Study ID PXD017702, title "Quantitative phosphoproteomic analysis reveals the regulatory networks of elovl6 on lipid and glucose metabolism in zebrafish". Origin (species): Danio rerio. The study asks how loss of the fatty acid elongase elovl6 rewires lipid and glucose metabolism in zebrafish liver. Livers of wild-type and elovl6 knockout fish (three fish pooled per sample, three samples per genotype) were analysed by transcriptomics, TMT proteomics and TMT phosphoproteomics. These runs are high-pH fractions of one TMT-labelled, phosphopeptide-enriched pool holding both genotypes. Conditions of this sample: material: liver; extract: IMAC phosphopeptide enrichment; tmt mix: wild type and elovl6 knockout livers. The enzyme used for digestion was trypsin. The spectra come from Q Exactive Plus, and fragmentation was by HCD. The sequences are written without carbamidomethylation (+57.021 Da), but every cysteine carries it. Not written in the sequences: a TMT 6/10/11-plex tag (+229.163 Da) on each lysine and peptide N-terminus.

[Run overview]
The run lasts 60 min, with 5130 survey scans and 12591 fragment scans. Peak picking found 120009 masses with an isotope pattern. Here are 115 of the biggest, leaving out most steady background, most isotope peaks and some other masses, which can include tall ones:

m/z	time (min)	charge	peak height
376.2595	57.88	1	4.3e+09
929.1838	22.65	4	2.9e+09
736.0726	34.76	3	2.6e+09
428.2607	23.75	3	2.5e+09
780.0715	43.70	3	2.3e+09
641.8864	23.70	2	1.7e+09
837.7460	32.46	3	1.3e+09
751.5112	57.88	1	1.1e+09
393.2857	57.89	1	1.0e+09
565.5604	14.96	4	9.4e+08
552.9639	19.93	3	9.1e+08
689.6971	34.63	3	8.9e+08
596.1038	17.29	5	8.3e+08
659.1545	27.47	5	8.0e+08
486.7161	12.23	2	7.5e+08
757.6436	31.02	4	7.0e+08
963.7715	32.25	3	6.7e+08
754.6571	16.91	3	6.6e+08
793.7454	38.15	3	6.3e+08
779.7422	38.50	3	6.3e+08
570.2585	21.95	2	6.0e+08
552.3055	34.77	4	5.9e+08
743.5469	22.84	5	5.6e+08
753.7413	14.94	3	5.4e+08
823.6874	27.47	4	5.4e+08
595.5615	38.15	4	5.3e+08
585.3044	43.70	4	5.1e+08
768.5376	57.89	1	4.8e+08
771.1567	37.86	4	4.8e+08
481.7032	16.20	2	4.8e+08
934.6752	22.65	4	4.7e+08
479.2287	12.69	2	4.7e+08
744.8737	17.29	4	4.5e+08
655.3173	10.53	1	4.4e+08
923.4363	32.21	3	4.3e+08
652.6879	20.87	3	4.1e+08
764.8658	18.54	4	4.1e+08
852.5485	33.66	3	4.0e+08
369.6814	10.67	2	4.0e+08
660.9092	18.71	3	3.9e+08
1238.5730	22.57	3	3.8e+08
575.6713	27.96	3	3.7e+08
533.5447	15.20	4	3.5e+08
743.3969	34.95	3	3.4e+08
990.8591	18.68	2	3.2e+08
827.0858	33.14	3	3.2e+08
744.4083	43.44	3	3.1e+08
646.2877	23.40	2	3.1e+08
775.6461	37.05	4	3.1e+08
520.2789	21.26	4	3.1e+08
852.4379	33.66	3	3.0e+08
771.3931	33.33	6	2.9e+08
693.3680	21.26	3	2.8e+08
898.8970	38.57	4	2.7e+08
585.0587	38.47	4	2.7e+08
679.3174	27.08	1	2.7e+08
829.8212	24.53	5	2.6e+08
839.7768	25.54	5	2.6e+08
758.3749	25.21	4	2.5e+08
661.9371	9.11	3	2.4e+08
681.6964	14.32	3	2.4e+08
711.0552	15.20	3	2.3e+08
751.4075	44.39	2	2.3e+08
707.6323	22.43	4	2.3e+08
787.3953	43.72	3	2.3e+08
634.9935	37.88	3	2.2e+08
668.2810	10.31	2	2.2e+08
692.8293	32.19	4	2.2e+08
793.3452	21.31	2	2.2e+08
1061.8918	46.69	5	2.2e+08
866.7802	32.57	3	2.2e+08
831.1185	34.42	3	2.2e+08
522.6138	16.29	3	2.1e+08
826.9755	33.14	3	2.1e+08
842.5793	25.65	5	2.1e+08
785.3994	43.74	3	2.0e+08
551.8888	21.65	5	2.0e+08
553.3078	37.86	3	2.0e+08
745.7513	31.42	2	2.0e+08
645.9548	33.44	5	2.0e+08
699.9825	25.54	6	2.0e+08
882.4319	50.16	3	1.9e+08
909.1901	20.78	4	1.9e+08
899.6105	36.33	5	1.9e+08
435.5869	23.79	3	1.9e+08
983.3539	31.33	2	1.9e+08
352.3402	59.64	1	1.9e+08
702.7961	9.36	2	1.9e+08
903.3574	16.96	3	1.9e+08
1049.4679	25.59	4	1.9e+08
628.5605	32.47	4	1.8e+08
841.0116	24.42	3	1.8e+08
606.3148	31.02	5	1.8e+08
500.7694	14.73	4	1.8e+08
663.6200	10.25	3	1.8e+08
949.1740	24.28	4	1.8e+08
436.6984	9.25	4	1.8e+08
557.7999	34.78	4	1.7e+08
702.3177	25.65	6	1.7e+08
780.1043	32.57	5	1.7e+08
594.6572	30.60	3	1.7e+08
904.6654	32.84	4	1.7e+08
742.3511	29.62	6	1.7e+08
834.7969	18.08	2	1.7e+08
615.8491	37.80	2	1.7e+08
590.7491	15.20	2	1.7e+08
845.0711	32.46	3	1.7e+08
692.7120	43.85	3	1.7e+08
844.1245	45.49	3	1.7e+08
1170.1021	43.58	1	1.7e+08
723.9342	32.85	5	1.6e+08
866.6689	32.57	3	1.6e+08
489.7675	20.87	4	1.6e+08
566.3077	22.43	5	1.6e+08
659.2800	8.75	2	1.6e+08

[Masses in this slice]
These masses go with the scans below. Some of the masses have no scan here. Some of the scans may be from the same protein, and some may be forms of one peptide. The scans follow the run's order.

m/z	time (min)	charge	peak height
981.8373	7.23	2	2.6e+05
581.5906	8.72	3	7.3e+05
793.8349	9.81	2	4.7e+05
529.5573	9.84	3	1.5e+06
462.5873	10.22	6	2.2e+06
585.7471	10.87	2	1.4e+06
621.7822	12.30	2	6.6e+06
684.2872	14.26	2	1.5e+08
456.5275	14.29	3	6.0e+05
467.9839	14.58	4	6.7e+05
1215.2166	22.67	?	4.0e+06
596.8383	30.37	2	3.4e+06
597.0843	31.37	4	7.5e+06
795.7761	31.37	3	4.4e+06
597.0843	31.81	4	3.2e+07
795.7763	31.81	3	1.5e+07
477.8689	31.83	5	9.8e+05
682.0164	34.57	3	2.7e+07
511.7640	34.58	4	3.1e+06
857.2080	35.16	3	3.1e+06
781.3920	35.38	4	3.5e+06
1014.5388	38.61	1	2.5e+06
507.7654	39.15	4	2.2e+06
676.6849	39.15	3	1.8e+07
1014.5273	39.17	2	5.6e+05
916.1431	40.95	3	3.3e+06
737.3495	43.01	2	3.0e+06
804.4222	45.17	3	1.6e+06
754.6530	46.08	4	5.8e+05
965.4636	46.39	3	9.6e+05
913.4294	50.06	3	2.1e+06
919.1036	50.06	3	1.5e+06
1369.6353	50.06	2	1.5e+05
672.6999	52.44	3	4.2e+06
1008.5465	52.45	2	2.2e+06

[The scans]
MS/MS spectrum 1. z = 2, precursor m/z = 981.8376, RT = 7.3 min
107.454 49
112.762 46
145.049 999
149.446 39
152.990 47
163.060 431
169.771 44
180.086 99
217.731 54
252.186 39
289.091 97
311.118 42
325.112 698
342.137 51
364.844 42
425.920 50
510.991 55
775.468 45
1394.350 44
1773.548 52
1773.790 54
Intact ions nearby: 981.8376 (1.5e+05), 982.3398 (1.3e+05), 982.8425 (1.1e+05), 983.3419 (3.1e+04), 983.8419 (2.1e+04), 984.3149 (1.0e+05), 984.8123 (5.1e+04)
ID: unassigned

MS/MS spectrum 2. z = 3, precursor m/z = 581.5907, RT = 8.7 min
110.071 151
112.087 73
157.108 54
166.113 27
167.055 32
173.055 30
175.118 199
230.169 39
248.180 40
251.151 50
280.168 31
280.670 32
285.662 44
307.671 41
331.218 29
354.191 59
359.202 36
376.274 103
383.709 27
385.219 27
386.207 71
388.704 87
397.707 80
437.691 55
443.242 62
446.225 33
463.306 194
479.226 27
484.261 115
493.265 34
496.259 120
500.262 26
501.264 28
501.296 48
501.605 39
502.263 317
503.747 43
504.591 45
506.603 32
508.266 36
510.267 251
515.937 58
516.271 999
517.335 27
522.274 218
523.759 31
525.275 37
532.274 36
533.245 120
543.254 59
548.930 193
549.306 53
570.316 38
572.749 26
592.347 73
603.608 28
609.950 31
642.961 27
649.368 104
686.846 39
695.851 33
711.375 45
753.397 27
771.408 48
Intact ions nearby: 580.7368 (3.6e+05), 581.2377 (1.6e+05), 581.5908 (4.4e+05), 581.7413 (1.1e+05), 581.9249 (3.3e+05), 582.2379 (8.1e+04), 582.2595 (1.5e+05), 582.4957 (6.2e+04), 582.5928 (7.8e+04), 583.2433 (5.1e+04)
ID: RDS[Phospho]HS[Phospho]PDVERR [very high]
From: Small nuclear ribonucleoprotein 48 (U11/U12) (snrnp48, A0A0R4IMG9)
Peak assignments: 110.071 = imm H, 112.087 = imm R-NH3, 157.108 = y1-H2O, 166.113 = y2²⁺, 175.118 = y1, 230.169 = tag ion, 251.151 = b2²⁺, 280.168 = y4²⁺, 285.662 = b3-H3PO4²⁺, 331.218 = y2, 354.191 = b4-H3PO4²⁺, 385.219 = VER internal, 386.207 = y6²⁺, 437.691 = b5-H3PO4²⁺, 501.296 = b2, 548.930 = p-H3PO4³⁺, 570.316 = b3-H3PO4, 572.749 = y9-H3PO4²⁺, 753.397 = y6-H2O, 771.408 = y6

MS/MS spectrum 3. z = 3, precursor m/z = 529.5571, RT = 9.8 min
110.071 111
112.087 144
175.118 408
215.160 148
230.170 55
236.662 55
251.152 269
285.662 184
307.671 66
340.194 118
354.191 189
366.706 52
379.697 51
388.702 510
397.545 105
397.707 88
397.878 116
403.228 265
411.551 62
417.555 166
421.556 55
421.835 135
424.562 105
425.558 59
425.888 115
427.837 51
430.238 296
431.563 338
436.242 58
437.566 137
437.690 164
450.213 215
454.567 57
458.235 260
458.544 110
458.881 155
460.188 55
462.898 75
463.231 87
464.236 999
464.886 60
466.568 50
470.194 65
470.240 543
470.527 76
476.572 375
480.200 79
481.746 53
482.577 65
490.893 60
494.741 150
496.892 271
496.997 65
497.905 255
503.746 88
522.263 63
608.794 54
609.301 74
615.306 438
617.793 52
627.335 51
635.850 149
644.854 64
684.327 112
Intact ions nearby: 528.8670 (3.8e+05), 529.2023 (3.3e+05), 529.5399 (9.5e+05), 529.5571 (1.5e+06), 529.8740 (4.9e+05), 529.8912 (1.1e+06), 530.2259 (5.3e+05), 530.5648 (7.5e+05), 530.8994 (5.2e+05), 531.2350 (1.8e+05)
Against scan 2, this peptide measures about 156.10 Da lighter. The peaks in common include that scan's b2²⁺ and y1. Moved by the same mass: that scan's y6 to 615.306 (y5 here).
ID: RDS[Phospho]HS[Phospho]PDVER [very high]
From: Small nuclear ribonucleoprotein 48 (U11/U12) (snrnp48, A0A0R4IMG9)
Peak assignments: 110.071 = imm H, 112.087 = imm R-NH3, 175.118 = y1, 230.170 = tag ion, 251.152 = b2²⁺, 285.662 = b3-H3PO4²⁺, 354.191 = b4-H3PO4²⁺, 403.228 = y3, 437.690 = b5-H3PO4²⁺, 460.188 = y7²⁺, 496.892 = p-H3PO4³⁺, 615.306 = y5, 684.327 = y6-H3PO4

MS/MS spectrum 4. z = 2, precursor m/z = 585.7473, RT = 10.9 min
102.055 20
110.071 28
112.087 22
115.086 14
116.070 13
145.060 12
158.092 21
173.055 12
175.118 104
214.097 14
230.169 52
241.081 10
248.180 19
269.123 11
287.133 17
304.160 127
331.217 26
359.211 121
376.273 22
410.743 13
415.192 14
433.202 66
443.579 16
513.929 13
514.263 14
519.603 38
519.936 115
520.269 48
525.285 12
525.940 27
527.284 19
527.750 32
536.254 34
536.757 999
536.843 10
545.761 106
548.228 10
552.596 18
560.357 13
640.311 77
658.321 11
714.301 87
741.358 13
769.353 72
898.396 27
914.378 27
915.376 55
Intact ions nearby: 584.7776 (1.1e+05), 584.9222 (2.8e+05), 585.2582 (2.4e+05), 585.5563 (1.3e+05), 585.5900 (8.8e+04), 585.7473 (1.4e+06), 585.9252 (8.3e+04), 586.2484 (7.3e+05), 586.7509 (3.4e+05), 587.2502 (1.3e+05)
ID: EPS[Phospho]DEER [high]
From: Eukaryotic translation initiation factor 4H (eif4h, F1QYM4)
Peak assignments: 102.055 = imm E, 112.087 = imm R-NH3, 158.092 = y1-NH3, 175.118 = y1, 230.169 = tag ion, 287.133 = y2-NH3, 304.160 = y2, 331.217 = a1, 359.211 = b1, 415.192 = y3-H2O, 433.202 = y3, 525.285 = b3-H3PO4, 536.757 = p-H3PO4²⁺, 548.228 = y4, 640.311 = b4-H3PO4, 714.301 = y6-H3PO4, 769.353 = b5-H3PO4, 898.396 = b6-H3PO4

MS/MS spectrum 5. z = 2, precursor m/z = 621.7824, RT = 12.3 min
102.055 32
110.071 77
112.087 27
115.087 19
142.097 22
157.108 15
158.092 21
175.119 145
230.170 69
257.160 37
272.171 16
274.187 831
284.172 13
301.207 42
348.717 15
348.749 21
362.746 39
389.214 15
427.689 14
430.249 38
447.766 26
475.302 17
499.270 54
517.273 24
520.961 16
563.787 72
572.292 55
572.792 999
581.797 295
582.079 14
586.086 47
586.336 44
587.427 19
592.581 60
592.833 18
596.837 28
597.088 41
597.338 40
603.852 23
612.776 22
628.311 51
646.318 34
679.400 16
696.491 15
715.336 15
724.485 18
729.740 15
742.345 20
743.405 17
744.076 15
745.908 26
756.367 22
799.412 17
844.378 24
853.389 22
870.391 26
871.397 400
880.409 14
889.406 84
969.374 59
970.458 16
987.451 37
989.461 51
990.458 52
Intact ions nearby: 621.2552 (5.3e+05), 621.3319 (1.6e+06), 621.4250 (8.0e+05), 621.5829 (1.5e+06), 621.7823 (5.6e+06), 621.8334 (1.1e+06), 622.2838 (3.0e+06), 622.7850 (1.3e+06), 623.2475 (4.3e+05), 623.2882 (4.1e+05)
ID: AES[Phospho]EQDVR [very high]
From: THO complex subunit 5 homolog (thoc5, Q6NY52)
Peak assignments: 102.055 = imm E, 112.087 = imm R-NH3, 157.108 = y1-H2O, 158.092 = y1-NH3, 175.119 = y1, 230.170 = tag ion, 257.160 = y2-NH3, 274.187 = y2, 301.207 = b1, 389.214 = y3, 430.249 = b2, 499.270 = b3-H3PO4, 517.273 = y4, 572.792 = p-H3PO4²⁺, 612.776 = p-H2O²⁺, 628.311 = b4-H3PO4, 646.318 = y5, 715.336 = y6-H3PO4, 756.367 = b5-H3PO4, 844.378 = y7-H3PO4, 871.397 = b6-H3PO4, 969.374 = b6, 970.458 = b7-H3PO4

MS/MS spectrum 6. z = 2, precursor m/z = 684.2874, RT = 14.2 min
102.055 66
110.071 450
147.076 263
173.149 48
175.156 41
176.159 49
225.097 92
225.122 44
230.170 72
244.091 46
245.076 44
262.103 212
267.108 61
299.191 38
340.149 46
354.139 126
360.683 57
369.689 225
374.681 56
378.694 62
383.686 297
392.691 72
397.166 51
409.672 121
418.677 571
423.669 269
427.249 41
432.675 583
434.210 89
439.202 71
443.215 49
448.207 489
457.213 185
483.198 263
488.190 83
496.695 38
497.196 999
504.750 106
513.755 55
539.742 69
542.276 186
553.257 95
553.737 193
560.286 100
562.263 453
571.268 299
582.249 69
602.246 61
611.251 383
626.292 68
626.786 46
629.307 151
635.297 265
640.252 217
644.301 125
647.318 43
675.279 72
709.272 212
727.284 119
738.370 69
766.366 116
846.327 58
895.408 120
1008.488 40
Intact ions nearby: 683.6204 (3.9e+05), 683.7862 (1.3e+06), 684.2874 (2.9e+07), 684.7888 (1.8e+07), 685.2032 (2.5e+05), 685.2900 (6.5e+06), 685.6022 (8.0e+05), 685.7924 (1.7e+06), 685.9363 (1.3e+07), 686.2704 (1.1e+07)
ID: S[Phospho]QDSHELDQ [very high]
From: Tyrosine aminotransferase (tat, A0A8N1TQ92)
Peak assignments: 102.055 = imm E, 110.071 = imm H, 147.076 = y1, 225.097 = SH internal, 230.170 = tag ion, 244.091 = y2-H2O, 245.076 = y2-NH3, 262.103 = y2, 267.108 = HE internal, 354.139 = SHE internal, 383.686 = b5-H3PO4²⁺, 397.166 = b1, 423.669 = b5-H2O²⁺, 427.249 = b2-H3PO4, 432.675 = b5²⁺, 448.207 = b6-H3PO4²⁺, 488.190 = b6-H2O²⁺, 497.196 = b6²⁺, 504.750 = b7-H3PO4²⁺, 542.276 = b3-H3PO4, 553.737 = b7²⁺, 562.263 = b8-H3PO4²⁺, 602.246 = b8-H2O²⁺, 611.251 = b8²⁺, 629.307 = b4-H3PO4, 635.297 = p-H3PO4²⁺, 640.252 = b3, 675.279 = p-H2O²⁺, 709.272 = b4-H2O, 727.284 = b4, 766.366 = b5-H3PO4, 846.327 = b5-H2O, 895.408 = b6-H3PO4, 1008.488 = b7-H3PO4

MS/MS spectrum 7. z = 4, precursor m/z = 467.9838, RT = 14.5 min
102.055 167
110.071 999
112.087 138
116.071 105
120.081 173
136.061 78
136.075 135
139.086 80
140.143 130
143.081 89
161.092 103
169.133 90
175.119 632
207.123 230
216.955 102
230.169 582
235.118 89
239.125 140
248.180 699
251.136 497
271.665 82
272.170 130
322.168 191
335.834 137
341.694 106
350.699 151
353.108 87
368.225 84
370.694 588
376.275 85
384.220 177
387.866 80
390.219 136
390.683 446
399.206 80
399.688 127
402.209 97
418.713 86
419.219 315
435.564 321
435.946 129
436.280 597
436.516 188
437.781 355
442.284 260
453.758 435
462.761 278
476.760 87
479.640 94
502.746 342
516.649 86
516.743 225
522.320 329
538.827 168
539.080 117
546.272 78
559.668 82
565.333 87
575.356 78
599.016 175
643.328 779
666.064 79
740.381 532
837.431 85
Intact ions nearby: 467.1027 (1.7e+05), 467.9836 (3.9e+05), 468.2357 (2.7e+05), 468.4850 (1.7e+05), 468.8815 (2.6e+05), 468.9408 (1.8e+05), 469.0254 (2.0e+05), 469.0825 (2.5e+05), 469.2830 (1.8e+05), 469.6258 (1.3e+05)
ID: RSSAS[Phospho]PHPPPFSHR [low] or RS[Phospho]SASPHPPPFSHR [very low] or RSS[Phospho]ASPHPPPFSHR [very low]
From: Cytoplasmic polyadenylation element-binding protein 4 (cpeb4, Q7SXN4)
Peak assignments (first sequence): 110.071 = imm H, 112.087 = imm R-NH3, 120.081 = imm F, 175.119 = y1, 230.169 = tag ion, 271.665 = b3-H2O²⁺, 322.168 = y5²⁺, 350.699 = b5-H3PO4²⁺, 370.694 = y6²⁺, 390.683 = b5-H2O²⁺, 399.206 = y3, 399.688 = b5²⁺, 419.219 = y7²⁺, 516.743 = b7²⁺, 546.272 = y4, 643.328 = y5, 740.381 = y6, 837.431 = y7

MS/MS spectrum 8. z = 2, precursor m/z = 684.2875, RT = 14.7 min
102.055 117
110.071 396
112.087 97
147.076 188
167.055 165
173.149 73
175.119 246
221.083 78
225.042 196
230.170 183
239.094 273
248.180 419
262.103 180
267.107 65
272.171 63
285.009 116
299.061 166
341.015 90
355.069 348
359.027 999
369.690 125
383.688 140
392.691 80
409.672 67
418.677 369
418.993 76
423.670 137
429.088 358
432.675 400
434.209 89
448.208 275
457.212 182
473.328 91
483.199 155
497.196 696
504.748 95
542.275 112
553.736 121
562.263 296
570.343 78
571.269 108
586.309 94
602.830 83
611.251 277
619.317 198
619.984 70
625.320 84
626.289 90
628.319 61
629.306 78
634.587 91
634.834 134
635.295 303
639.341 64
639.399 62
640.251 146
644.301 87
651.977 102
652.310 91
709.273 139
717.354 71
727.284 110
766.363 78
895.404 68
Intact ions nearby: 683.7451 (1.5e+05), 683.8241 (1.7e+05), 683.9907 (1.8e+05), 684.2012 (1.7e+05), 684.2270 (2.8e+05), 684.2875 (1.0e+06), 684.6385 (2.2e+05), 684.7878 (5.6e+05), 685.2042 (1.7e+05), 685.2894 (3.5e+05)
The same precursor as scan 6. Shared peaks include scan 6's b3, b4, b5²⁺, b6²⁺, b7²⁺, b8²⁺, y1 and y2.
ID: S[Phospho]QDSHELDQ [very high]
From: Tyrosine aminotransferase (tat, A0A8N1TQ92)
Peak assignments: 102.055 = imm E, 110.071 = imm H, 147.076 = y1, 230.170 = tag ion, 262.103 = y2, 383.688 = b5-H3PO4²⁺, 423.670 = b5-H2O²⁺, 432.675 = b5²⁺, 448.208 = b6-H3PO4²⁺, 497.196 = b6²⁺, 504.748 = b7-H3PO4²⁺, 542.275 = b3-H3PO4, 553.736 = b7²⁺, 562.263 = b8-H3PO4²⁺, 611.251 = b8²⁺, 629.306 = b4-H3PO4, 635.295 = p-H3PO4²⁺, 640.251 = b3, 709.273 = b4-H2O, 727.284 = b4, 766.363 = b5-H3PO4, 895.404 = b6-H3PO4

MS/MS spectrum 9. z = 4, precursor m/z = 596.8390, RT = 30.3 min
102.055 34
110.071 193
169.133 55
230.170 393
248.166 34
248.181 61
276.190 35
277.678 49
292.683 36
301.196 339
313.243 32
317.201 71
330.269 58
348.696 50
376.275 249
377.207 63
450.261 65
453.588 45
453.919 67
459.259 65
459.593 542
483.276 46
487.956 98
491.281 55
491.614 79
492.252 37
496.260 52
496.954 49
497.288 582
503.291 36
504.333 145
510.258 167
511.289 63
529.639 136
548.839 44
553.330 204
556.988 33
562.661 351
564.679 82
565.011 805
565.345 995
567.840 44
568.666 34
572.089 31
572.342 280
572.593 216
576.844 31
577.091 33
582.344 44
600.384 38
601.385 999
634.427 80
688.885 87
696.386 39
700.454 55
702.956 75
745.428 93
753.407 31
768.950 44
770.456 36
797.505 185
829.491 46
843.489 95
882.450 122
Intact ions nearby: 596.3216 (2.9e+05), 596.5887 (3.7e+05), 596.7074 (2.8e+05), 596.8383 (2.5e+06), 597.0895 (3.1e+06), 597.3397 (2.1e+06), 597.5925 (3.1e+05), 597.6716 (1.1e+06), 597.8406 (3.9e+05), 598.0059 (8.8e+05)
ID: SPS[Phospho]VNGEHKLPVPQK [high]
From: F-BAR and double SH3 domains protein 2 isoform X1 (fchsd2, A0AC58HWC8)
Peak assignments: 102.055 = imm E, 110.071 = imm H, 230.170 = tag ion, 292.683 = y3-NH3²⁺, 301.196 = y3²⁺, 317.201 = b1, 376.275 = y1, 483.276 = b3-H3PO4, 492.252 = b9³⁺, 504.333 = y2, 510.258 = b8-H3PO4²⁺, 572.342 = p-H3PO4⁴⁺, 572.593 = p-H3PO4⁴⁺ 13C, 582.344 = b4-H3PO4, 601.385 = y3, 634.427 = y7²⁺, 688.885 = b9-H3PO4²⁺, 696.386 = b5-H3PO4, 700.454 = y4, 702.956 = y8²⁺, 745.428 = b10-H3PO4²⁺, 753.407 = b6-H3PO4, 797.505 = y5, 843.489 = b12-H3PO4²⁺, 882.450 = b7-H3PO4

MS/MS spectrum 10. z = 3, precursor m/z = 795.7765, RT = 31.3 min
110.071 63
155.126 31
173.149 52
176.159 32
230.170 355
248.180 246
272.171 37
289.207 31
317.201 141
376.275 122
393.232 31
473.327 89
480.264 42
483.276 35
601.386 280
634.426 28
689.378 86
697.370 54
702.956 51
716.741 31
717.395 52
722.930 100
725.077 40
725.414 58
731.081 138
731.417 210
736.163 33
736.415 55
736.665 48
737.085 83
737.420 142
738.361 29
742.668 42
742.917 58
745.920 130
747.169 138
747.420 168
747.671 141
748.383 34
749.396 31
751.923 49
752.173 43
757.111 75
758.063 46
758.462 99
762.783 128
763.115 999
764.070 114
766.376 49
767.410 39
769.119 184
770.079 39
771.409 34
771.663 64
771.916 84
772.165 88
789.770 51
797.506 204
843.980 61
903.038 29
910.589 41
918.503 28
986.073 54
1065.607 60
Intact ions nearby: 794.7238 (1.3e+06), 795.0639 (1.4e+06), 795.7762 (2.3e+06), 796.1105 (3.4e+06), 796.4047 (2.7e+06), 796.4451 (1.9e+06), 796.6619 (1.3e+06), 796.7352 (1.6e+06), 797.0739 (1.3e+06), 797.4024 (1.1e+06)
Compared with scan 9, this peptide measures about 0.98 Da heavier. Recurring here: that scan's b1, y1, y3, y5, y7²⁺ and y8²⁺.
ID: SPS[Phospho]VN[Deamidated]GEHKLPVPQK [high]
From: F-BAR and double SH3 domains protein 2 isoform X1 (fchsd2, A0AC58HWC8)
Peak assignments: 110.071 = imm H, 230.170 = tag ion, 289.207 = a1, 317.201 = b1, 376.275 = y1, 483.276 = b3-H3PO4, 601.386 = y3, 634.426 = y7²⁺, 689.378 = b9-H3PO4²⁺, 697.370 = b5-H3PO4, 702.956 = y8²⁺, 738.361 = b9²⁺, 745.920 = b10-H3PO4²⁺, 763.115 = p-H3PO4³⁺, 789.770 = p-H2O³⁺, 797.506 = y5, 843.980 = b12-H3PO4²⁺, 903.038 = y12²⁺, 910.589 = y6, 986.073 = y14-H3PO4²⁺

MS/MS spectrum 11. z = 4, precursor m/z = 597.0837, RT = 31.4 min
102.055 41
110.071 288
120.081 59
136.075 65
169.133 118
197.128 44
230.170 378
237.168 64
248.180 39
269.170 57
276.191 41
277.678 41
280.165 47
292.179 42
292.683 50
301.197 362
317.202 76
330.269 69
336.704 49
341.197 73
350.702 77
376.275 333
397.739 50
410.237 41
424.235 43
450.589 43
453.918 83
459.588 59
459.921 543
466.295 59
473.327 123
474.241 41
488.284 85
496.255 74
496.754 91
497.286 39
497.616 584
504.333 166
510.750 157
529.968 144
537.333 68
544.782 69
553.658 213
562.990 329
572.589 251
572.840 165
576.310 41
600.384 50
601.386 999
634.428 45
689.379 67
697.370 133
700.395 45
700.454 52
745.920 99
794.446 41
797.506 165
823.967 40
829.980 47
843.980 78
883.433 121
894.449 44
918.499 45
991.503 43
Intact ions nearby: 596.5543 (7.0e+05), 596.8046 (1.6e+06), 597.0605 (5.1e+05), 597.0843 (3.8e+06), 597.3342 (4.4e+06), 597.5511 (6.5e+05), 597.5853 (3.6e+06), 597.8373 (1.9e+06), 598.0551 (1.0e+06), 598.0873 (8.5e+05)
Same neutral mass as scan 10, in a different charge state and at about the same time. The peaks in common include that scan's b1, y1, y3, y5 and y7²⁺.
ID: SPS[Phospho]VN[Deamidated]GEHKLPVPQK [high]
From: F-BAR and double SH3 domains protein 2 isoform X1 (fchsd2, A0AC58HWC8)
Peak assignments: 102.055 = imm E, 110.071 = imm H, 169.133 = PV-CO internal, 197.128 = PV internal, 230.170 = tag ion, 292.683 = y3-NH3²⁺, 301.197 = y3²⁺, 317.202 = b1, 376.275 = y1, 504.333 = y2, 510.750 = b8-H3PO4²⁺, 572.589 = p-H3PO4⁴⁺, 572.840 = p-H3PO4⁴⁺ 13C, 601.386 = y3, 634.428 = y7²⁺, 689.379 = b9-H3PO4²⁺, 697.370 = b5-H3PO4, 700.454 = y4, 745.920 = b10-H3PO4²⁺, 794.446 = b11-H3PO4²⁺, 797.506 = y5, 843.980 = b12-H3PO4²⁺, 883.433 = b7-H3PO4

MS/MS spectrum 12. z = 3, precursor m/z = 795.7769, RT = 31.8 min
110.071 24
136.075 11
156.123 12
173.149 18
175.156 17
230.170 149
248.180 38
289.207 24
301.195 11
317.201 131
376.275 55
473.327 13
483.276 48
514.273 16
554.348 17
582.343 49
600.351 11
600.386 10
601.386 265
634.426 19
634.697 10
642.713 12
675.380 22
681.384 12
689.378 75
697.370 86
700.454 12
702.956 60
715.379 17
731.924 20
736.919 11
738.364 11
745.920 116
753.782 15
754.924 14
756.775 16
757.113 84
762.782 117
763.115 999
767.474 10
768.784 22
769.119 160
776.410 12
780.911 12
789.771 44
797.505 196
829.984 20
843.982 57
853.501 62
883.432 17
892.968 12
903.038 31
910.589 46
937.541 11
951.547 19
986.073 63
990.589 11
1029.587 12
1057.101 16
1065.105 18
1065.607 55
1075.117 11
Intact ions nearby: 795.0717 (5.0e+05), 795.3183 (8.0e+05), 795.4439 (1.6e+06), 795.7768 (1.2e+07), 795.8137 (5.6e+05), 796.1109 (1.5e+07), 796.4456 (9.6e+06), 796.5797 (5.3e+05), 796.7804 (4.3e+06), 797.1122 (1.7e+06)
Same precursor as scan 10. Recurring here: scan 10's b9²⁺, y1, y3, y5, y6, y7²⁺, y8²⁺ and y12²⁺.
ID: SPS[Phospho]VN[Deamidated]GEHKLPVPQK [high]
From: F-BAR and double SH3 domains protein 2 isoform X1 (fchsd2, A0AC58HWC8)
Peak assignments: 110.071 = imm H, 230.170 = tag ion, 289.207 = a1, 301.195 = y3²⁺, 317.201 = b1, 376.275 = y1, 483.276 = b3-H3PO4, 582.343 = b4-H3PO4, 601.386 = y3, 634.426 = y7²⁺, 681.384 = GEHK internal, 689.378 = b9-H3PO4²⁺, 697.370 = b5-H3PO4, 700.454 = y4, 702.956 = y8²⁺, 738.364 = b9²⁺, 745.920 = b10-H3PO4²⁺, 763.115 = p-H3PO4³⁺, 767.474 = y9²⁺, 789.771 = p-H2O³⁺, 797.505 = y5, 843.982 = b12-H3PO4²⁺, 853.501 = y11²⁺, 883.432 = b7-H3PO4, 892.968 = b12²⁺, 903.038 = y12²⁺, 910.589 = y6, 937.541 = y13-H3PO4²⁺, 986.073 = y14-H3PO4²⁺

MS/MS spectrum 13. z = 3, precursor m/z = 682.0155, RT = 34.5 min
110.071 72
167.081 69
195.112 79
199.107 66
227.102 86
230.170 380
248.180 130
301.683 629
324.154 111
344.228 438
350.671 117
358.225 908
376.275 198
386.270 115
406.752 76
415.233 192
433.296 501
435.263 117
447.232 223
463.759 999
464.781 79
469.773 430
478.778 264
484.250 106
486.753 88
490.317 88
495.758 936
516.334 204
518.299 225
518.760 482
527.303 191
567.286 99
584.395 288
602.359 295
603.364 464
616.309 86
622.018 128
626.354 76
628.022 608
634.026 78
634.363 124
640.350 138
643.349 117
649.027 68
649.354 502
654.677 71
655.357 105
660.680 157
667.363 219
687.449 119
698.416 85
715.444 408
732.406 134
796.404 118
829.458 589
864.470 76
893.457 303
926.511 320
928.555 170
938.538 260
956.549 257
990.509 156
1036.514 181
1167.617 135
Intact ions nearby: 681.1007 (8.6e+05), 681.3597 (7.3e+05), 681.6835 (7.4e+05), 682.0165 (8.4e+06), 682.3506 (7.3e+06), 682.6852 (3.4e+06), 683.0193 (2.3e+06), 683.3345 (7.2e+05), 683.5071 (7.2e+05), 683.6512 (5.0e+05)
ID: RFS[Phospho]LPGSPPESM[Oxidation]GK [very high]
From: Rab GDP dissociation inhibitor (gdi2, Q7ZVL9)
Peak assignments: 195.112 = PP internal, 199.107 = PE-CO internal, 227.102 = PE internal, 230.170 = tag ion, 301.683 = b3-H3PO4²⁺, 324.154 = PPE internal, 350.671 = b3²⁺, 358.225 = b4-H3PO4²⁺, 376.275 = y1, 386.270 = b1, 406.752 = b5-H3PO4²⁺, 415.233 = y6-CH4SO²⁺, 433.296 = y2, 435.263 = b6-H3PO4²⁺, 447.232 = y6²⁺, 463.759 = y7-CH4SO²⁺, 478.778 = b7-H3PO4²⁺, 484.250 = b6²⁺, 486.753 = y7-H2O²⁺, 495.758 = y7²⁺, 516.334 = y3-CH4SO, 518.760 = b7-H2O²⁺, 527.303 = b8-H3PO4²⁺, 567.286 = b8-H2O²⁺, 602.359 = b3-H3PO4, 603.364 = y4-CH4SO, 616.309 = y10²⁺, 640.350 = b10-H3PO4²⁺, 649.354 = p-H3PO4³⁺, 660.680 = p-CH4SO³⁺, 667.363 = y4, 715.444 = b4-H3PO4, 732.406 = y5-CH4SO, 796.404 = y5, 829.458 = y6-CH4SO, 893.457 = y6, 926.511 = y7-CH4SO, 956.549 = b7-H3PO4, 990.509 = y7, 1036.514 = b7-H2O, 1167.617 = y10-CH4SO

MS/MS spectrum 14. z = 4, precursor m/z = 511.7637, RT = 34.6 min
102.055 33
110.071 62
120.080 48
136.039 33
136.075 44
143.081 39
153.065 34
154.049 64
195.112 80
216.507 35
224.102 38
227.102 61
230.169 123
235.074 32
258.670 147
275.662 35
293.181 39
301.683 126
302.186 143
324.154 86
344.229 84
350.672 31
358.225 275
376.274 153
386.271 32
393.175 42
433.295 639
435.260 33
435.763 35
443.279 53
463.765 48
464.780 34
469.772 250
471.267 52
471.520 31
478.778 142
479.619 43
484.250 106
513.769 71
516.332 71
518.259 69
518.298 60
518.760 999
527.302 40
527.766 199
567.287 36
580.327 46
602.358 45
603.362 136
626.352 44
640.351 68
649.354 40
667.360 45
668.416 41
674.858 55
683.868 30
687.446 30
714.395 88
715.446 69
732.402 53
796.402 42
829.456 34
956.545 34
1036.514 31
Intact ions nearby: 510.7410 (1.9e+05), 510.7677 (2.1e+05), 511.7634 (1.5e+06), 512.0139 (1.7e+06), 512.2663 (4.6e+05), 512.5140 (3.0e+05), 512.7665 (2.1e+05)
The same neutral mass as scan 13, at another charge and at about the same time. Recurring here: that scan's b1, b3²⁺, b6²⁺, y1, y2, y4 and y5.
ID: RFS[Phospho]LPGSPPESM[Oxidation]GK [very high]
From: Rab GDP dissociation inhibitor (gdi2, Q7ZVL9)
Peak assignments: 102.055 = imm E, 120.080 = imm F, 195.112 = PP internal, 227.102 = PE internal, 230.169 = tag ion, 235.074 = SM[Oxidation] internal, 301.683 = b3-H3PO4²⁺, 324.154 = PPE internal, 350.672 = b3²⁺, 358.225 = b4-H3PO4²⁺, 376.274 = y1, 386.271 = b1, 433.295 = y2, 435.260 = b6-H3PO4²⁺, 435.763 = b6-H3PO4²⁺ 13C, 478.778 = b7-H3PO4²⁺, 484.250 = b6²⁺, 516.332 = y3-CH4SO, 518.760 = b7-H2O²⁺, 527.302 = b8-H3PO4²⁺, 527.766 = b7²⁺, 567.287 = b8-H2O²⁺, 580.327 = y3, 602.358 = b3-H3PO4, 603.362 = y4-CH4SO, 640.351 = b10-H3PO4²⁺, 649.354 = y4-H2O, 667.360 = y4, 683.868 = b11-H3PO4²⁺, 715.446 = b4-H3PO4, 732.402 = y5-CH4SO, 796.402 = y5, 829.456 = y6-CH4SO, 956.545 = b7-H3PO4, 1036.514 = b7-H2O

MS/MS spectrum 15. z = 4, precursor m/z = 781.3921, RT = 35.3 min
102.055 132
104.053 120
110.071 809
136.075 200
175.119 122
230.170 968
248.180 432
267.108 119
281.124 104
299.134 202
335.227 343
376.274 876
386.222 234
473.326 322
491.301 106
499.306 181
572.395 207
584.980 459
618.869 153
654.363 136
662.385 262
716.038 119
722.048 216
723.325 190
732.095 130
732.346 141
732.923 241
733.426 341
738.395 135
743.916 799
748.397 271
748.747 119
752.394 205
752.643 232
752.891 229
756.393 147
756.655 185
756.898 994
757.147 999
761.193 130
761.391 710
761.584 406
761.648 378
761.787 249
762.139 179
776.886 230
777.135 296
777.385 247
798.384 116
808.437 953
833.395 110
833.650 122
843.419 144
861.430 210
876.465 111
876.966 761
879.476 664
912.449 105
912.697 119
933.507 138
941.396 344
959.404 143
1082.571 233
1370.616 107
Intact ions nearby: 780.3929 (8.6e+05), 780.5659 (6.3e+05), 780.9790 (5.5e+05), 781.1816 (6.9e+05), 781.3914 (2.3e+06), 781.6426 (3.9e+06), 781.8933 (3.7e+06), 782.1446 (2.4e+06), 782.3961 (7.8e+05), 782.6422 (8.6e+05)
ID: SS[Phospho]LGSMSPSNLHEYSKPQYDK [moderate] or S[Phospho]SLGSMSPSNLHEYSKPQYDK [very low]
From: Coxsackievirus and adenovirus receptor homolog (cxadr, Q90Y50)
Peak assignments (first sequence): 102.055 = imm E, 104.053 = imm M, 110.071 = imm H, 136.075 = imm Y, 230.170 = tag ion, 267.108 = HE internal, 281.124 = PSN-H2O internal, 299.134 = PSN internal, 376.274 = y1, 386.222 = b2-H3PO4, 491.301 = y2, 499.306 = b3-H3PO4, 584.980 = y10³⁺, 618.869 = y6²⁺, 654.363 = y3, 662.385 = y7²⁺, 722.048 = y14³⁺, 723.325 = b5-H2O, 743.916 = y8²⁺, 756.898 = p-H3PO4⁴⁺, 757.147 = p-H3PO4⁴⁺ 13C, 776.886 = p-H2O⁴⁺, 777.135 = p-NH3⁴⁺, 777.385 = p-NH3⁴⁺ 13C, 808.437 = y9²⁺, 861.430 = b7-H3PO4, 876.966 = y10²⁺, 879.476 = y5, 933.507 = y11²⁺, 941.396 = b7-H2O, 959.404 = b7, 1082.571 = y14²⁺, 1370.616 = b11

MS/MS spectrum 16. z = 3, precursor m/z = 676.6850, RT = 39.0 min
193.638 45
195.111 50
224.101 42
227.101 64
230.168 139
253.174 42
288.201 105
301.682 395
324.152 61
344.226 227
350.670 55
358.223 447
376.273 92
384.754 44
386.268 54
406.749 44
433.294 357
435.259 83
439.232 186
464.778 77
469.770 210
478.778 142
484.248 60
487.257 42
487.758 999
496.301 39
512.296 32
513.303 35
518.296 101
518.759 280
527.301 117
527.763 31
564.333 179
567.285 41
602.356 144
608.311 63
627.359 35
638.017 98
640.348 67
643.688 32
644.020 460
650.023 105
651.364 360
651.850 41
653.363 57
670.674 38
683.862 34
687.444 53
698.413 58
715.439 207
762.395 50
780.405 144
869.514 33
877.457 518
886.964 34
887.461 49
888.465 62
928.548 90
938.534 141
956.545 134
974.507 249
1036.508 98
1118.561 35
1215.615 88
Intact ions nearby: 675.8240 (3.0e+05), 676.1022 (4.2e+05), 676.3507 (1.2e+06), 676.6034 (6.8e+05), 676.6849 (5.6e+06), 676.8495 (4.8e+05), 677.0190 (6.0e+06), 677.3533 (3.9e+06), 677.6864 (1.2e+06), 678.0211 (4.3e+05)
Against scan 13, this peptide measures about 15.99 Da lighter. Shared peaks include scan 13's b1, b3²⁺, b6²⁺, y1 and y2. Moved by the same mass, divided by the ion's charge: that scan's y4 to 651.364, y5 to 780.405, y6 to 877.457, y6²⁺ to 439.232, y7 to 974.507.
ID: RFS[Phospho]LPGSPPESMGK [very high]
From: Rab GDP dissociation inhibitor (gdi2, Q7ZVL9)
Peak assignments: 193.638 = b1²⁺, 195.111 = PP internal, 227.101 = PE internal, 230.168 = tag ion, 301.682 = b3-H3PO4²⁺, 324.152 = PPE internal, 350.670 = b3²⁺, 358.223 = b4-H3PO4²⁺, 376.273 = y1, 386.268 = b1, 406.749 = b5-H3PO4²⁺, 433.294 = y2, 435.259 = b6-H3PO4²⁺, 439.232 = y6²⁺, 478.778 = b7-H3PO4²⁺, 484.248 = b6²⁺, 487.758 = y7²⁺, 518.759 = b7-H2O²⁺, 527.301 = b8-H3PO4²⁺, 527.763 = b7²⁺, 564.333 = y3, 567.285 = b8-H2O²⁺, 602.356 = b3-H3PO4, 608.311 = y10²⁺, 640.348 = b10-H3PO4²⁺, 644.020 = p-H3PO4³⁺, 651.364 = y4, 670.674 = p-H2O³⁺, 683.862 = b11-H3PO4²⁺, 715.439 = b4-H3PO4, 762.395 = y5-H2O, 780.405 = y5, 869.514 = b6-H3PO4, 877.457 = y6, 956.545 = b7-H3PO4, 974.507 = y7, 1036.508 = b7-H2O, 1118.561 = y9, 1215.615 = y10

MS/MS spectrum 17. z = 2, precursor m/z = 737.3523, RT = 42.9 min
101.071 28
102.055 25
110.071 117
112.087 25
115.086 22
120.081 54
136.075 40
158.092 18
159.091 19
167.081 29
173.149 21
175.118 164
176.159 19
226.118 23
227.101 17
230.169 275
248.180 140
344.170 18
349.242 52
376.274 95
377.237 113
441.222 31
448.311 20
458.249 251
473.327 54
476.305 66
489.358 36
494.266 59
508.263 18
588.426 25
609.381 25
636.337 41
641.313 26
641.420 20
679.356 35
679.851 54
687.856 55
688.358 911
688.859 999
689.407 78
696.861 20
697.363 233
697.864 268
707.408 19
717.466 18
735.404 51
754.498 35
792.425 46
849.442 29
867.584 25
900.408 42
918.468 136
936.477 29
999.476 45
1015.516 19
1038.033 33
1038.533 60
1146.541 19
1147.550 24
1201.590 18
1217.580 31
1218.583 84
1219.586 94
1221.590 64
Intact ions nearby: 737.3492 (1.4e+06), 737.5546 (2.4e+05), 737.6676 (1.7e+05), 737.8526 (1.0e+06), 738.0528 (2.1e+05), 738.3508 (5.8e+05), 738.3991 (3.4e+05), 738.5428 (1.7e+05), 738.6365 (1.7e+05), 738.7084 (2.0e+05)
ID: FVCVGGS[Phospho]PWR [very high]
From: Uridine phosphorylase (upp1, A0A8M6YTG2)
Peak assignments: 112.087 = imm R-NH3, 120.081 = imm F, 158.092 = y1-NH3, 159.091 = imm W, 175.118 = y1, 230.169 = tag ion, 344.170 = y2-NH3, 349.242 = a1, 377.237 = b1, 441.222 = y3-NH3, 448.311 = a2, 458.249 = y3, 476.305 = b2, 636.337 = b3, 641.313 = y6-H3PO4, 688.358 = p-H3PO4²⁺, 688.859 = p-H3PO4²⁺ 13C, 707.408 = a4, 735.404 = b4, 792.425 = b5, 849.442 = b6, 900.408 = y8-H3PO4, 918.468 = b7-H3PO4, 999.476 = y9-H3PO4, 1015.516 = b8-H3PO4, 1201.590 = b9-H3PO4

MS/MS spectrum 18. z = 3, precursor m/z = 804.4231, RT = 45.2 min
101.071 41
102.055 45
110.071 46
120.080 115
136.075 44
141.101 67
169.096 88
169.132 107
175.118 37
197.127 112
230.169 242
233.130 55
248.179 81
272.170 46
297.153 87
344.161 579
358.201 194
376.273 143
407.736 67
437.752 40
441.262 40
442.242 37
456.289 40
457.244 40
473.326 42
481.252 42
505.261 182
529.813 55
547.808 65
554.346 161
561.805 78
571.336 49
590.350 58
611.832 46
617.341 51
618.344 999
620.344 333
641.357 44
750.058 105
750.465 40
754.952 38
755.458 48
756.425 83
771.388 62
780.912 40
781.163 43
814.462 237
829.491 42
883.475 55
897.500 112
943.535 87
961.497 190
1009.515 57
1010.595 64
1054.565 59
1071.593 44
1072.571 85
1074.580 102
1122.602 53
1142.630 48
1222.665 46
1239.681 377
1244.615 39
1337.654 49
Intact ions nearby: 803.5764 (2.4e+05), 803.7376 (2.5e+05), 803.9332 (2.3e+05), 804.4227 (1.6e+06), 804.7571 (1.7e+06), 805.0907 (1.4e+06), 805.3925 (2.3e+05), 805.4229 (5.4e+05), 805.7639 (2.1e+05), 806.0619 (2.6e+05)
ID: M[Oxidation]GAIPVM[Oxidation]IPAQNKDGS[Phospho]IV [very high]
From: Coxsackievirus and adenovirus receptor homolog (cxadr, Q90Y50)
Peak assignments: 101.071 = imm Q, 141.101 = PA-CO internal, 169.096 = PA internal, 169.132 = PV-CO internal, 197.127 = PV internal, 230.169 = tag ion, 297.153 = PAQ internal, 344.161 = PVM[Oxidation] internal, 441.262 = b3-CH4SO, 457.244 = IPVM[Oxidation] internal, 505.261 = b3, 554.346 = b4-CH4SO, 590.350 = a4, 618.344 = b4, 620.344 = y10-H3PO4²⁺, 750.465 = b6-CH4SO, 814.462 = b6, 829.491 = y6-H3PO4, 883.475 = PAQNKD internal, 897.500 = b7-CH4SO, 943.535 = y7-H3PO4, 961.497 = b7, 1009.515 = y17-NH3²⁺, 1071.593 = y8-H3PO4, 1074.580 = b8, 1142.630 = y9-H3PO4, 1239.681 = y10-H3PO4, 1337.654 = y10

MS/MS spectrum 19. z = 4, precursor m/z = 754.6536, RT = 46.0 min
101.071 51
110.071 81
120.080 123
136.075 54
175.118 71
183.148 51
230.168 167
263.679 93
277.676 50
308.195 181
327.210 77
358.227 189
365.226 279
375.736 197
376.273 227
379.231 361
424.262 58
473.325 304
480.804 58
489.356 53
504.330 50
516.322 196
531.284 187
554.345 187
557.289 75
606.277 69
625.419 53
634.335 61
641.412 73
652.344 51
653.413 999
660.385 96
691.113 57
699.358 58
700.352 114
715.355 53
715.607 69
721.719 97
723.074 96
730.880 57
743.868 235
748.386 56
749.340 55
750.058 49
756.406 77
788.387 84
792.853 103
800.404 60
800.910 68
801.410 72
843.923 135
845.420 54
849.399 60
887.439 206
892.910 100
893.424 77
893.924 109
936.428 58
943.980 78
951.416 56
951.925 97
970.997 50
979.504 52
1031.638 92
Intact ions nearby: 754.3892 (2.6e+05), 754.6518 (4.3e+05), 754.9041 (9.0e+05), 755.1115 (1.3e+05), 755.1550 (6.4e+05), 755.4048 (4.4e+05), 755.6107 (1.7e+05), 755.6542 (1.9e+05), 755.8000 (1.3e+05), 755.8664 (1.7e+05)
ID: QPVVPPLALSSISGTQPPYRS[Phospho]PTGTR [very high]
From: TSC complex subunit 1b (tsc1b, E7FEJ0)
Peak assignments: 101.071 = imm Q, 136.075 = imm Y, 175.118 = y1, 230.168 = tag ion, 308.195 = PPL internal, 358.227 = b1, 379.231 = PPLA internal, 531.284 = y5, 554.345 = b3, 557.289 = y10-H3PO4²⁺, 606.277 = y10²⁺, 625.419 = a4, 653.413 = b4, 700.352 = y13-H3PO4²⁺, 743.868 = y14-H3PO4²⁺, 749.340 = y13²⁺, 756.406 = y7-H3PO4, 788.387 = y22³⁺, 792.853 = y14²⁺, 800.404 = y15-H3PO4²⁺, 800.910 = y15-H3PO4²⁺ 13C, 801.410 = y15-H3PO4²⁺ 13C2, 843.923 = y16-H3PO4²⁺, 849.399 = y15²⁺, 887.439 = y17-H3PO4²⁺, 892.910 = y16²⁺, 936.428 = y17²⁺, 943.980 = y18-H3PO4²⁺, 979.504 = y19-H3PO4²⁺, 1031.638 = b8

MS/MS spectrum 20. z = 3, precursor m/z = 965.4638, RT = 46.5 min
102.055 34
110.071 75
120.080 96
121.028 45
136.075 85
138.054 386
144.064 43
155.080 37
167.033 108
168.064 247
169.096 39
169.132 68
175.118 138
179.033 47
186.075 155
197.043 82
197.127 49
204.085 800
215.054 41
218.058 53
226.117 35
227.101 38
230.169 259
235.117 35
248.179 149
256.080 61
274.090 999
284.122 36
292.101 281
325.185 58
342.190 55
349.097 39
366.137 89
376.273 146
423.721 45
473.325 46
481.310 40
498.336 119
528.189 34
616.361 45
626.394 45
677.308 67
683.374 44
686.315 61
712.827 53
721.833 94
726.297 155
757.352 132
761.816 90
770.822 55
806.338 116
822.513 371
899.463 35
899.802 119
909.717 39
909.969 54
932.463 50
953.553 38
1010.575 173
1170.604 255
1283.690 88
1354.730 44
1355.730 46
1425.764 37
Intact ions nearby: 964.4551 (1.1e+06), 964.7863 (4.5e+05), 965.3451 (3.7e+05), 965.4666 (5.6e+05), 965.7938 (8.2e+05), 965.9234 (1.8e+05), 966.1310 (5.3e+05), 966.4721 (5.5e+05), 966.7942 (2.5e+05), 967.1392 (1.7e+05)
ID: RNNS[Phospho]YTCYTAAICGMPVQPLLR [very high]
From: Sodium-dependent phosphate transporter 2 isoform X1 (slc20a2, A0AC58G7F3)
Peak assignments: 136.075 = imm Y, 175.118 = y1, 230.169 = tag ion, 325.185 = PVQ internal, 342.190 = b4-H3PO4²⁺, 349.097 = CGM internal, 423.721 = b5-H3PO4²⁺, 481.310 = y4-NH3, 498.336 = y4, 626.394 = y5, 683.374 = b4-H3PO4, 686.315 = b9-H3PO4²⁺, 721.833 = b10-H3PO4²⁺, 726.297 = b9-H2O²⁺, 757.352 = b11-H3PO4²⁺, 761.816 = b10-H2O²⁺, 770.822 = b10²⁺, 806.338 = b11²⁺, 822.513 = y7, 953.553 = y8, 1010.575 = y9, 1170.604 = y10, 1283.690 = y11, 1354.730 = y12, 1355.730 = y12 13C, 1425.764 = y13

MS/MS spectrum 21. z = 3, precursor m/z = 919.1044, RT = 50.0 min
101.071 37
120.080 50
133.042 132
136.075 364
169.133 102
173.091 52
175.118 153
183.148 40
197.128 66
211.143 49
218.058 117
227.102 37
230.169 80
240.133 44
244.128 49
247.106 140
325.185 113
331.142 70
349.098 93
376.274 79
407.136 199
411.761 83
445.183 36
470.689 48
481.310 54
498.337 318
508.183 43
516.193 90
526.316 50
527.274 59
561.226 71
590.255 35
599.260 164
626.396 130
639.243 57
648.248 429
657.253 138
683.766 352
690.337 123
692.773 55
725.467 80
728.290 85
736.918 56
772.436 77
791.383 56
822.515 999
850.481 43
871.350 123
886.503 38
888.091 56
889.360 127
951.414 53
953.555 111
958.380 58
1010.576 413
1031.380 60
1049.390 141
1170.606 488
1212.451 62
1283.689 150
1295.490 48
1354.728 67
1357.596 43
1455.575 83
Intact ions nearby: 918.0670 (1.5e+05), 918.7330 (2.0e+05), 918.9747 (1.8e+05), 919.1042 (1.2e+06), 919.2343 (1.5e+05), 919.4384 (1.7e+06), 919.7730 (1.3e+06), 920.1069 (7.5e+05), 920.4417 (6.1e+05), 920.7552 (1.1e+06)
ID: NNS[Phospho]YTCYTAAICGM[Oxidation]PVQPLLR isolated at M+1 [very high]
From: Sodium-dependent phosphate transporter 2 isoform X1 (slc20a2, A0AC58G7F3)
Peak assignments: 101.071 = imm Q, 133.042 = imm C(cam), 136.075 = imm Y, 175.118 = y1, 230.169 = tag ion, 244.128 = TAA internal, 325.185 = PVQ internal, 331.142 = ICG internal, 411.761 = y7²⁺, 481.310 = y4-NH3, 498.337 = y4, 527.274 = b3-H3PO4, 626.396 = y5, 690.337 = b4-H3PO4, 725.467 = y6, 791.383 = b5-H3PO4, 822.515 = y7, 871.350 = b5-H2O, 889.360 = b5, 951.414 = b6-H3PO4, 1031.380 = b6-H2O, 1049.390 = b6, 1212.451 = b7, 1295.490 = b8-H2O, 1357.596 = b10-H3PO4, 1455.575 = b10

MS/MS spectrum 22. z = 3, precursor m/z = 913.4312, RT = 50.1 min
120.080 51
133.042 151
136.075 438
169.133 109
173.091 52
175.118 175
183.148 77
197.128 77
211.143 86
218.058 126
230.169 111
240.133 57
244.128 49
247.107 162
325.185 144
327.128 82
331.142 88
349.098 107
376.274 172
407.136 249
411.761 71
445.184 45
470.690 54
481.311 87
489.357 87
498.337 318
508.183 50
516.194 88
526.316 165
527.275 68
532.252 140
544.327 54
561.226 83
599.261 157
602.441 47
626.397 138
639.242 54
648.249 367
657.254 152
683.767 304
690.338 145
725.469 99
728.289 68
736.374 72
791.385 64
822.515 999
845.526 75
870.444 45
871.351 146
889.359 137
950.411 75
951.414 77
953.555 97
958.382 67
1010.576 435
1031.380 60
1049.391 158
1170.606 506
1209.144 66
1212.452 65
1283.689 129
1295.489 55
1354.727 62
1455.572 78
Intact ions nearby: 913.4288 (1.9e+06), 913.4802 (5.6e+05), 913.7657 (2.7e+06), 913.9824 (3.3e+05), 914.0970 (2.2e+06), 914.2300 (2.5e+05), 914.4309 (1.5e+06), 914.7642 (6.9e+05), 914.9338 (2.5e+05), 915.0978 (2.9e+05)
Against scan 20, the neutral mass is about 156.10 Da lighter. Recurring here: that scan's y4, y5, y7, y8, y9, y10, y11 and y12.
ID: NNS[Phospho]YTCYTAAICGMPVQPLLR [very high]
From: Sodium-dependent phosphate transporter 2 isoform X1 (slc20a2, A0AC58G7F3)
Peak assignments: 133.042 = imm C(cam), 136.075 = imm Y, 169.133 = PV-CO internal, 173.091 = TA internal, 175.118 = y1, 183.148 = PL-CO internal, 197.128 = PV internal, 211.143 = PL internal, 218.058 = CG internal, 230.169 = tag ion, 244.128 = TAA internal, 325.185 = PVQ internal, 331.142 = ICG internal, 349.098 = CGM internal, 411.761 = y7²⁺, 481.311 = y4-NH3, 498.337 = y4, 527.275 = b3-H3PO4, 626.397 = y5, 690.338 = b4-H3PO4, 725.469 = y6, 791.385 = b5-H3PO4, 822.515 = y7, 871.351 = b5-H2O, 889.359 = b5, 951.414 = b6-H3PO4, 953.555 = y8, 1010.576 = y9, 1031.380 = b6-H2O, 1049.391 = b6, 1170.606 = y10, 1212.452 = b7, 1283.689 = y11, 1295.489 = b8-H2O, 1354.727 = y12, 1455.572 = b10

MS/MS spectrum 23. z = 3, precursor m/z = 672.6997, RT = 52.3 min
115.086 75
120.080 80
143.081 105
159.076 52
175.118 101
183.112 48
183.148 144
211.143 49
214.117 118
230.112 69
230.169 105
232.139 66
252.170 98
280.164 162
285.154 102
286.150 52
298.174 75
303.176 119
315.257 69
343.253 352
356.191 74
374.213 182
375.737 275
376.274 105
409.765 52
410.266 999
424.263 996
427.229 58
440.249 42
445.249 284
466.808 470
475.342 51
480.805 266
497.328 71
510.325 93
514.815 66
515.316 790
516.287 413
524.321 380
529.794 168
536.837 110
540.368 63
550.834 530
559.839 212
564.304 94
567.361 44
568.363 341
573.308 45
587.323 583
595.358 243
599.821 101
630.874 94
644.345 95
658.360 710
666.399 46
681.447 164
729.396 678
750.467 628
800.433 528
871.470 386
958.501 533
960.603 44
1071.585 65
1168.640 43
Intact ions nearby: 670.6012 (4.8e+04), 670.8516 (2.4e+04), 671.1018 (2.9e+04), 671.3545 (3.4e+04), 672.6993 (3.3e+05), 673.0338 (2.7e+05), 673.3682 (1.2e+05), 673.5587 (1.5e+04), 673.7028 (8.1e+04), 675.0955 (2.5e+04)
ID: IPGALS[Phospho]PLSAAAAAAAAAGR [very high]
From: Polypyrimidine tract-binding protein 2a (ptbp2a, A0A0R4IZG6)
Peak assignments: 115.086 = AA-CO internal, 143.081 = AA internal, 159.076 = SA internal, 175.118 = y1, 183.148 = PL-CO internal, 211.143 = PL internal, 214.117 = AAA internal, 230.112 = SAA internal, 230.169 = tag ion, 232.139 = y2, 280.164 = PLS-H2O internal, 285.154 = AAAA internal, 286.150 = y3-NH3, 298.174 = PLS internal, 303.176 = y3, 315.257 = a1, 343.253 = b1, 374.213 = y4, 440.249 = PLSAA internal, 445.249 = y5, 497.328 = b3, 516.287 = y6, 540.368 = a4, 568.363 = b4, 587.323 = y7, 658.360 = y8, 681.447 = b5, 729.396 = y9, 750.467 = b6-H3PO4, 800.433 = y10, 871.470 = y11, 958.501 = y12, 960.603 = b8-H3PO4, 1071.585 = y13, 1168.640 = y14

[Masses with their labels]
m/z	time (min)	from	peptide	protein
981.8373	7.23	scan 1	unknown	-
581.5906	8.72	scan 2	RDS[Phospho]HS[Phospho]PDVERR	snrnp48
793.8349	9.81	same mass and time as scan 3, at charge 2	RDS[Phospho]HS[Phospho]PDVER	snrnp48
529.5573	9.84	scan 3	RDS[Phospho]HS[Phospho]PDVER	snrnp48
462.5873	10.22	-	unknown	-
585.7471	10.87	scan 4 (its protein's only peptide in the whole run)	EPS[Phospho]DEER	eif4h (rests on one peptide)
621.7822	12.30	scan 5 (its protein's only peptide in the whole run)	AES[Phospho]EQDVR	thoc5 (rests on one peptide)
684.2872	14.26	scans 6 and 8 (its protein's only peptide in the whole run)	S[Phospho]QDSHELDQ	tat (rests on one peptide)
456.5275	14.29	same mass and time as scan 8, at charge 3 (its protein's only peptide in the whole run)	S[Phospho]QDSHELDQ	tat (rests on one peptide)
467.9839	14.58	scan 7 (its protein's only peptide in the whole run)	RSSAS[Phospho]PHPPPFSHR (site uncertain)	cpeb4 (rests on one peptide)
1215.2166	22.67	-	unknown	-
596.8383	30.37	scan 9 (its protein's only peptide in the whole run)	SPS[Phospho]VNGEHKLPVPQK	fchsd2 (rests on one peptide)
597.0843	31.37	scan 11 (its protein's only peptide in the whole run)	SPS[Phospho]VN[Deamidated]GEHKLPVPQK	fchsd2 (rests on one peptide)
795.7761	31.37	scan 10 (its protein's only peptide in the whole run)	SPS[Phospho]VN[Deamidated]GEHKLPVPQK	fchsd2 (rests on one peptide)
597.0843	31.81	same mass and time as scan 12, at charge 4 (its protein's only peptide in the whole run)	SPS[Phospho]VN[Deamidated]GEHKLPVPQK	fchsd2 (rests on one peptide)
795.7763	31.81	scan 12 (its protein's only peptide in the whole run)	SPS[Phospho]VN[Deamidated]GEHKLPVPQK	fchsd2 (rests on one peptide)
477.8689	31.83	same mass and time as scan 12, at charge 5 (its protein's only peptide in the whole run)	SPS[Phospho]VN[Deamidated]GEHKLPVPQK	fchsd2 (rests on one peptide)
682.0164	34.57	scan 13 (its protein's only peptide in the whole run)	RFS[Phospho]LPGSPPESM[Oxidation]GK	gdi2 (rests on one peptide)
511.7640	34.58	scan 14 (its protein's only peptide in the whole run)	RFS[Phospho]LPGSPPESM[Oxidation]GK	gdi2 (rests on one peptide)
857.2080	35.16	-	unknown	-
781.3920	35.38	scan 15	SS[Phospho]LGSMSPSNLHEYSKPQYDK (site uncertain)	cxadr
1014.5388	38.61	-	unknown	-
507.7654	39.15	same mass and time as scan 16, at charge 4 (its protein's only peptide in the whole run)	RFS[Phospho]LPGSPPESMGK	gdi2 (rests on one peptide)
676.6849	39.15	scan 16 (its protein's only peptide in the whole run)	RFS[Phospho]LPGSPPESMGK	gdi2 (rests on one peptide)
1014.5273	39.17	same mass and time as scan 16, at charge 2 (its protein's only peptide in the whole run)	RFS[Phospho]LPGSPPESMGK	gdi2 (rests on one peptide)
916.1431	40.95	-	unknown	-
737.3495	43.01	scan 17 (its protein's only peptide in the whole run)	FVCVGGS[Phospho]PWR	upp1 (rests on one peptide)
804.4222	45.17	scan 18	M[Oxidation]GAIPVM[Oxidation]IPAQNKDGS[Phospho]IV	cxadr
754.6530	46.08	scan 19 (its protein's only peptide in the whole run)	QPVVPPLALSSISGTQPPYRS[Phospho]PTGTR	tsc1b (rests on one peptide)
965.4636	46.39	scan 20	RNNS[Phospho]YTCYTAAICGMPVQPLLR	slc20a2
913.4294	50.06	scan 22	NNS[Phospho]YTCYTAAICGMPVQPLLR	slc20a2
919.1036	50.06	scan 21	NNS[Phospho]YTCYTAAICGM[Oxidation]PVQPLLR isolated at M+1	slc20a2
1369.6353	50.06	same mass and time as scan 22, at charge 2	NNS[Phospho]YTCYTAAICGMPVQPLLR	slc20a2
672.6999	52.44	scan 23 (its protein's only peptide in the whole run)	IPGALS[Phospho]PLSAAAAAAAAAGR	ptbp2a (rests on one peptide)
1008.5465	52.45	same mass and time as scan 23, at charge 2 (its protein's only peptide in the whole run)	IPGALS[Phospho]PLSAAAAAAAAAGR	ptbp2a (rests on one peptide)

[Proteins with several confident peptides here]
- Scans 2 and 3: 2 peptides of Small nuclear ribonucleoprotein 48 (U11/U12) (snrnp48, A0A0R4IMG9). These scans cover residues 314-324 of its 333 residues.
- Scans 15 and 18: 2 peptides of Coxsackievirus and adenovirus receptor homolog (cxadr, Q90Y50). These scans cover residues 306-326 and 355-372 of its 372 residues.
- Scans 20, 21 and 22: 2 peptides of Sodium-dependent phosphate transporter 2 isoform X1 (slc20a2, A0AC58G7F3). These scans cover residues 387-408 of its 662 residues.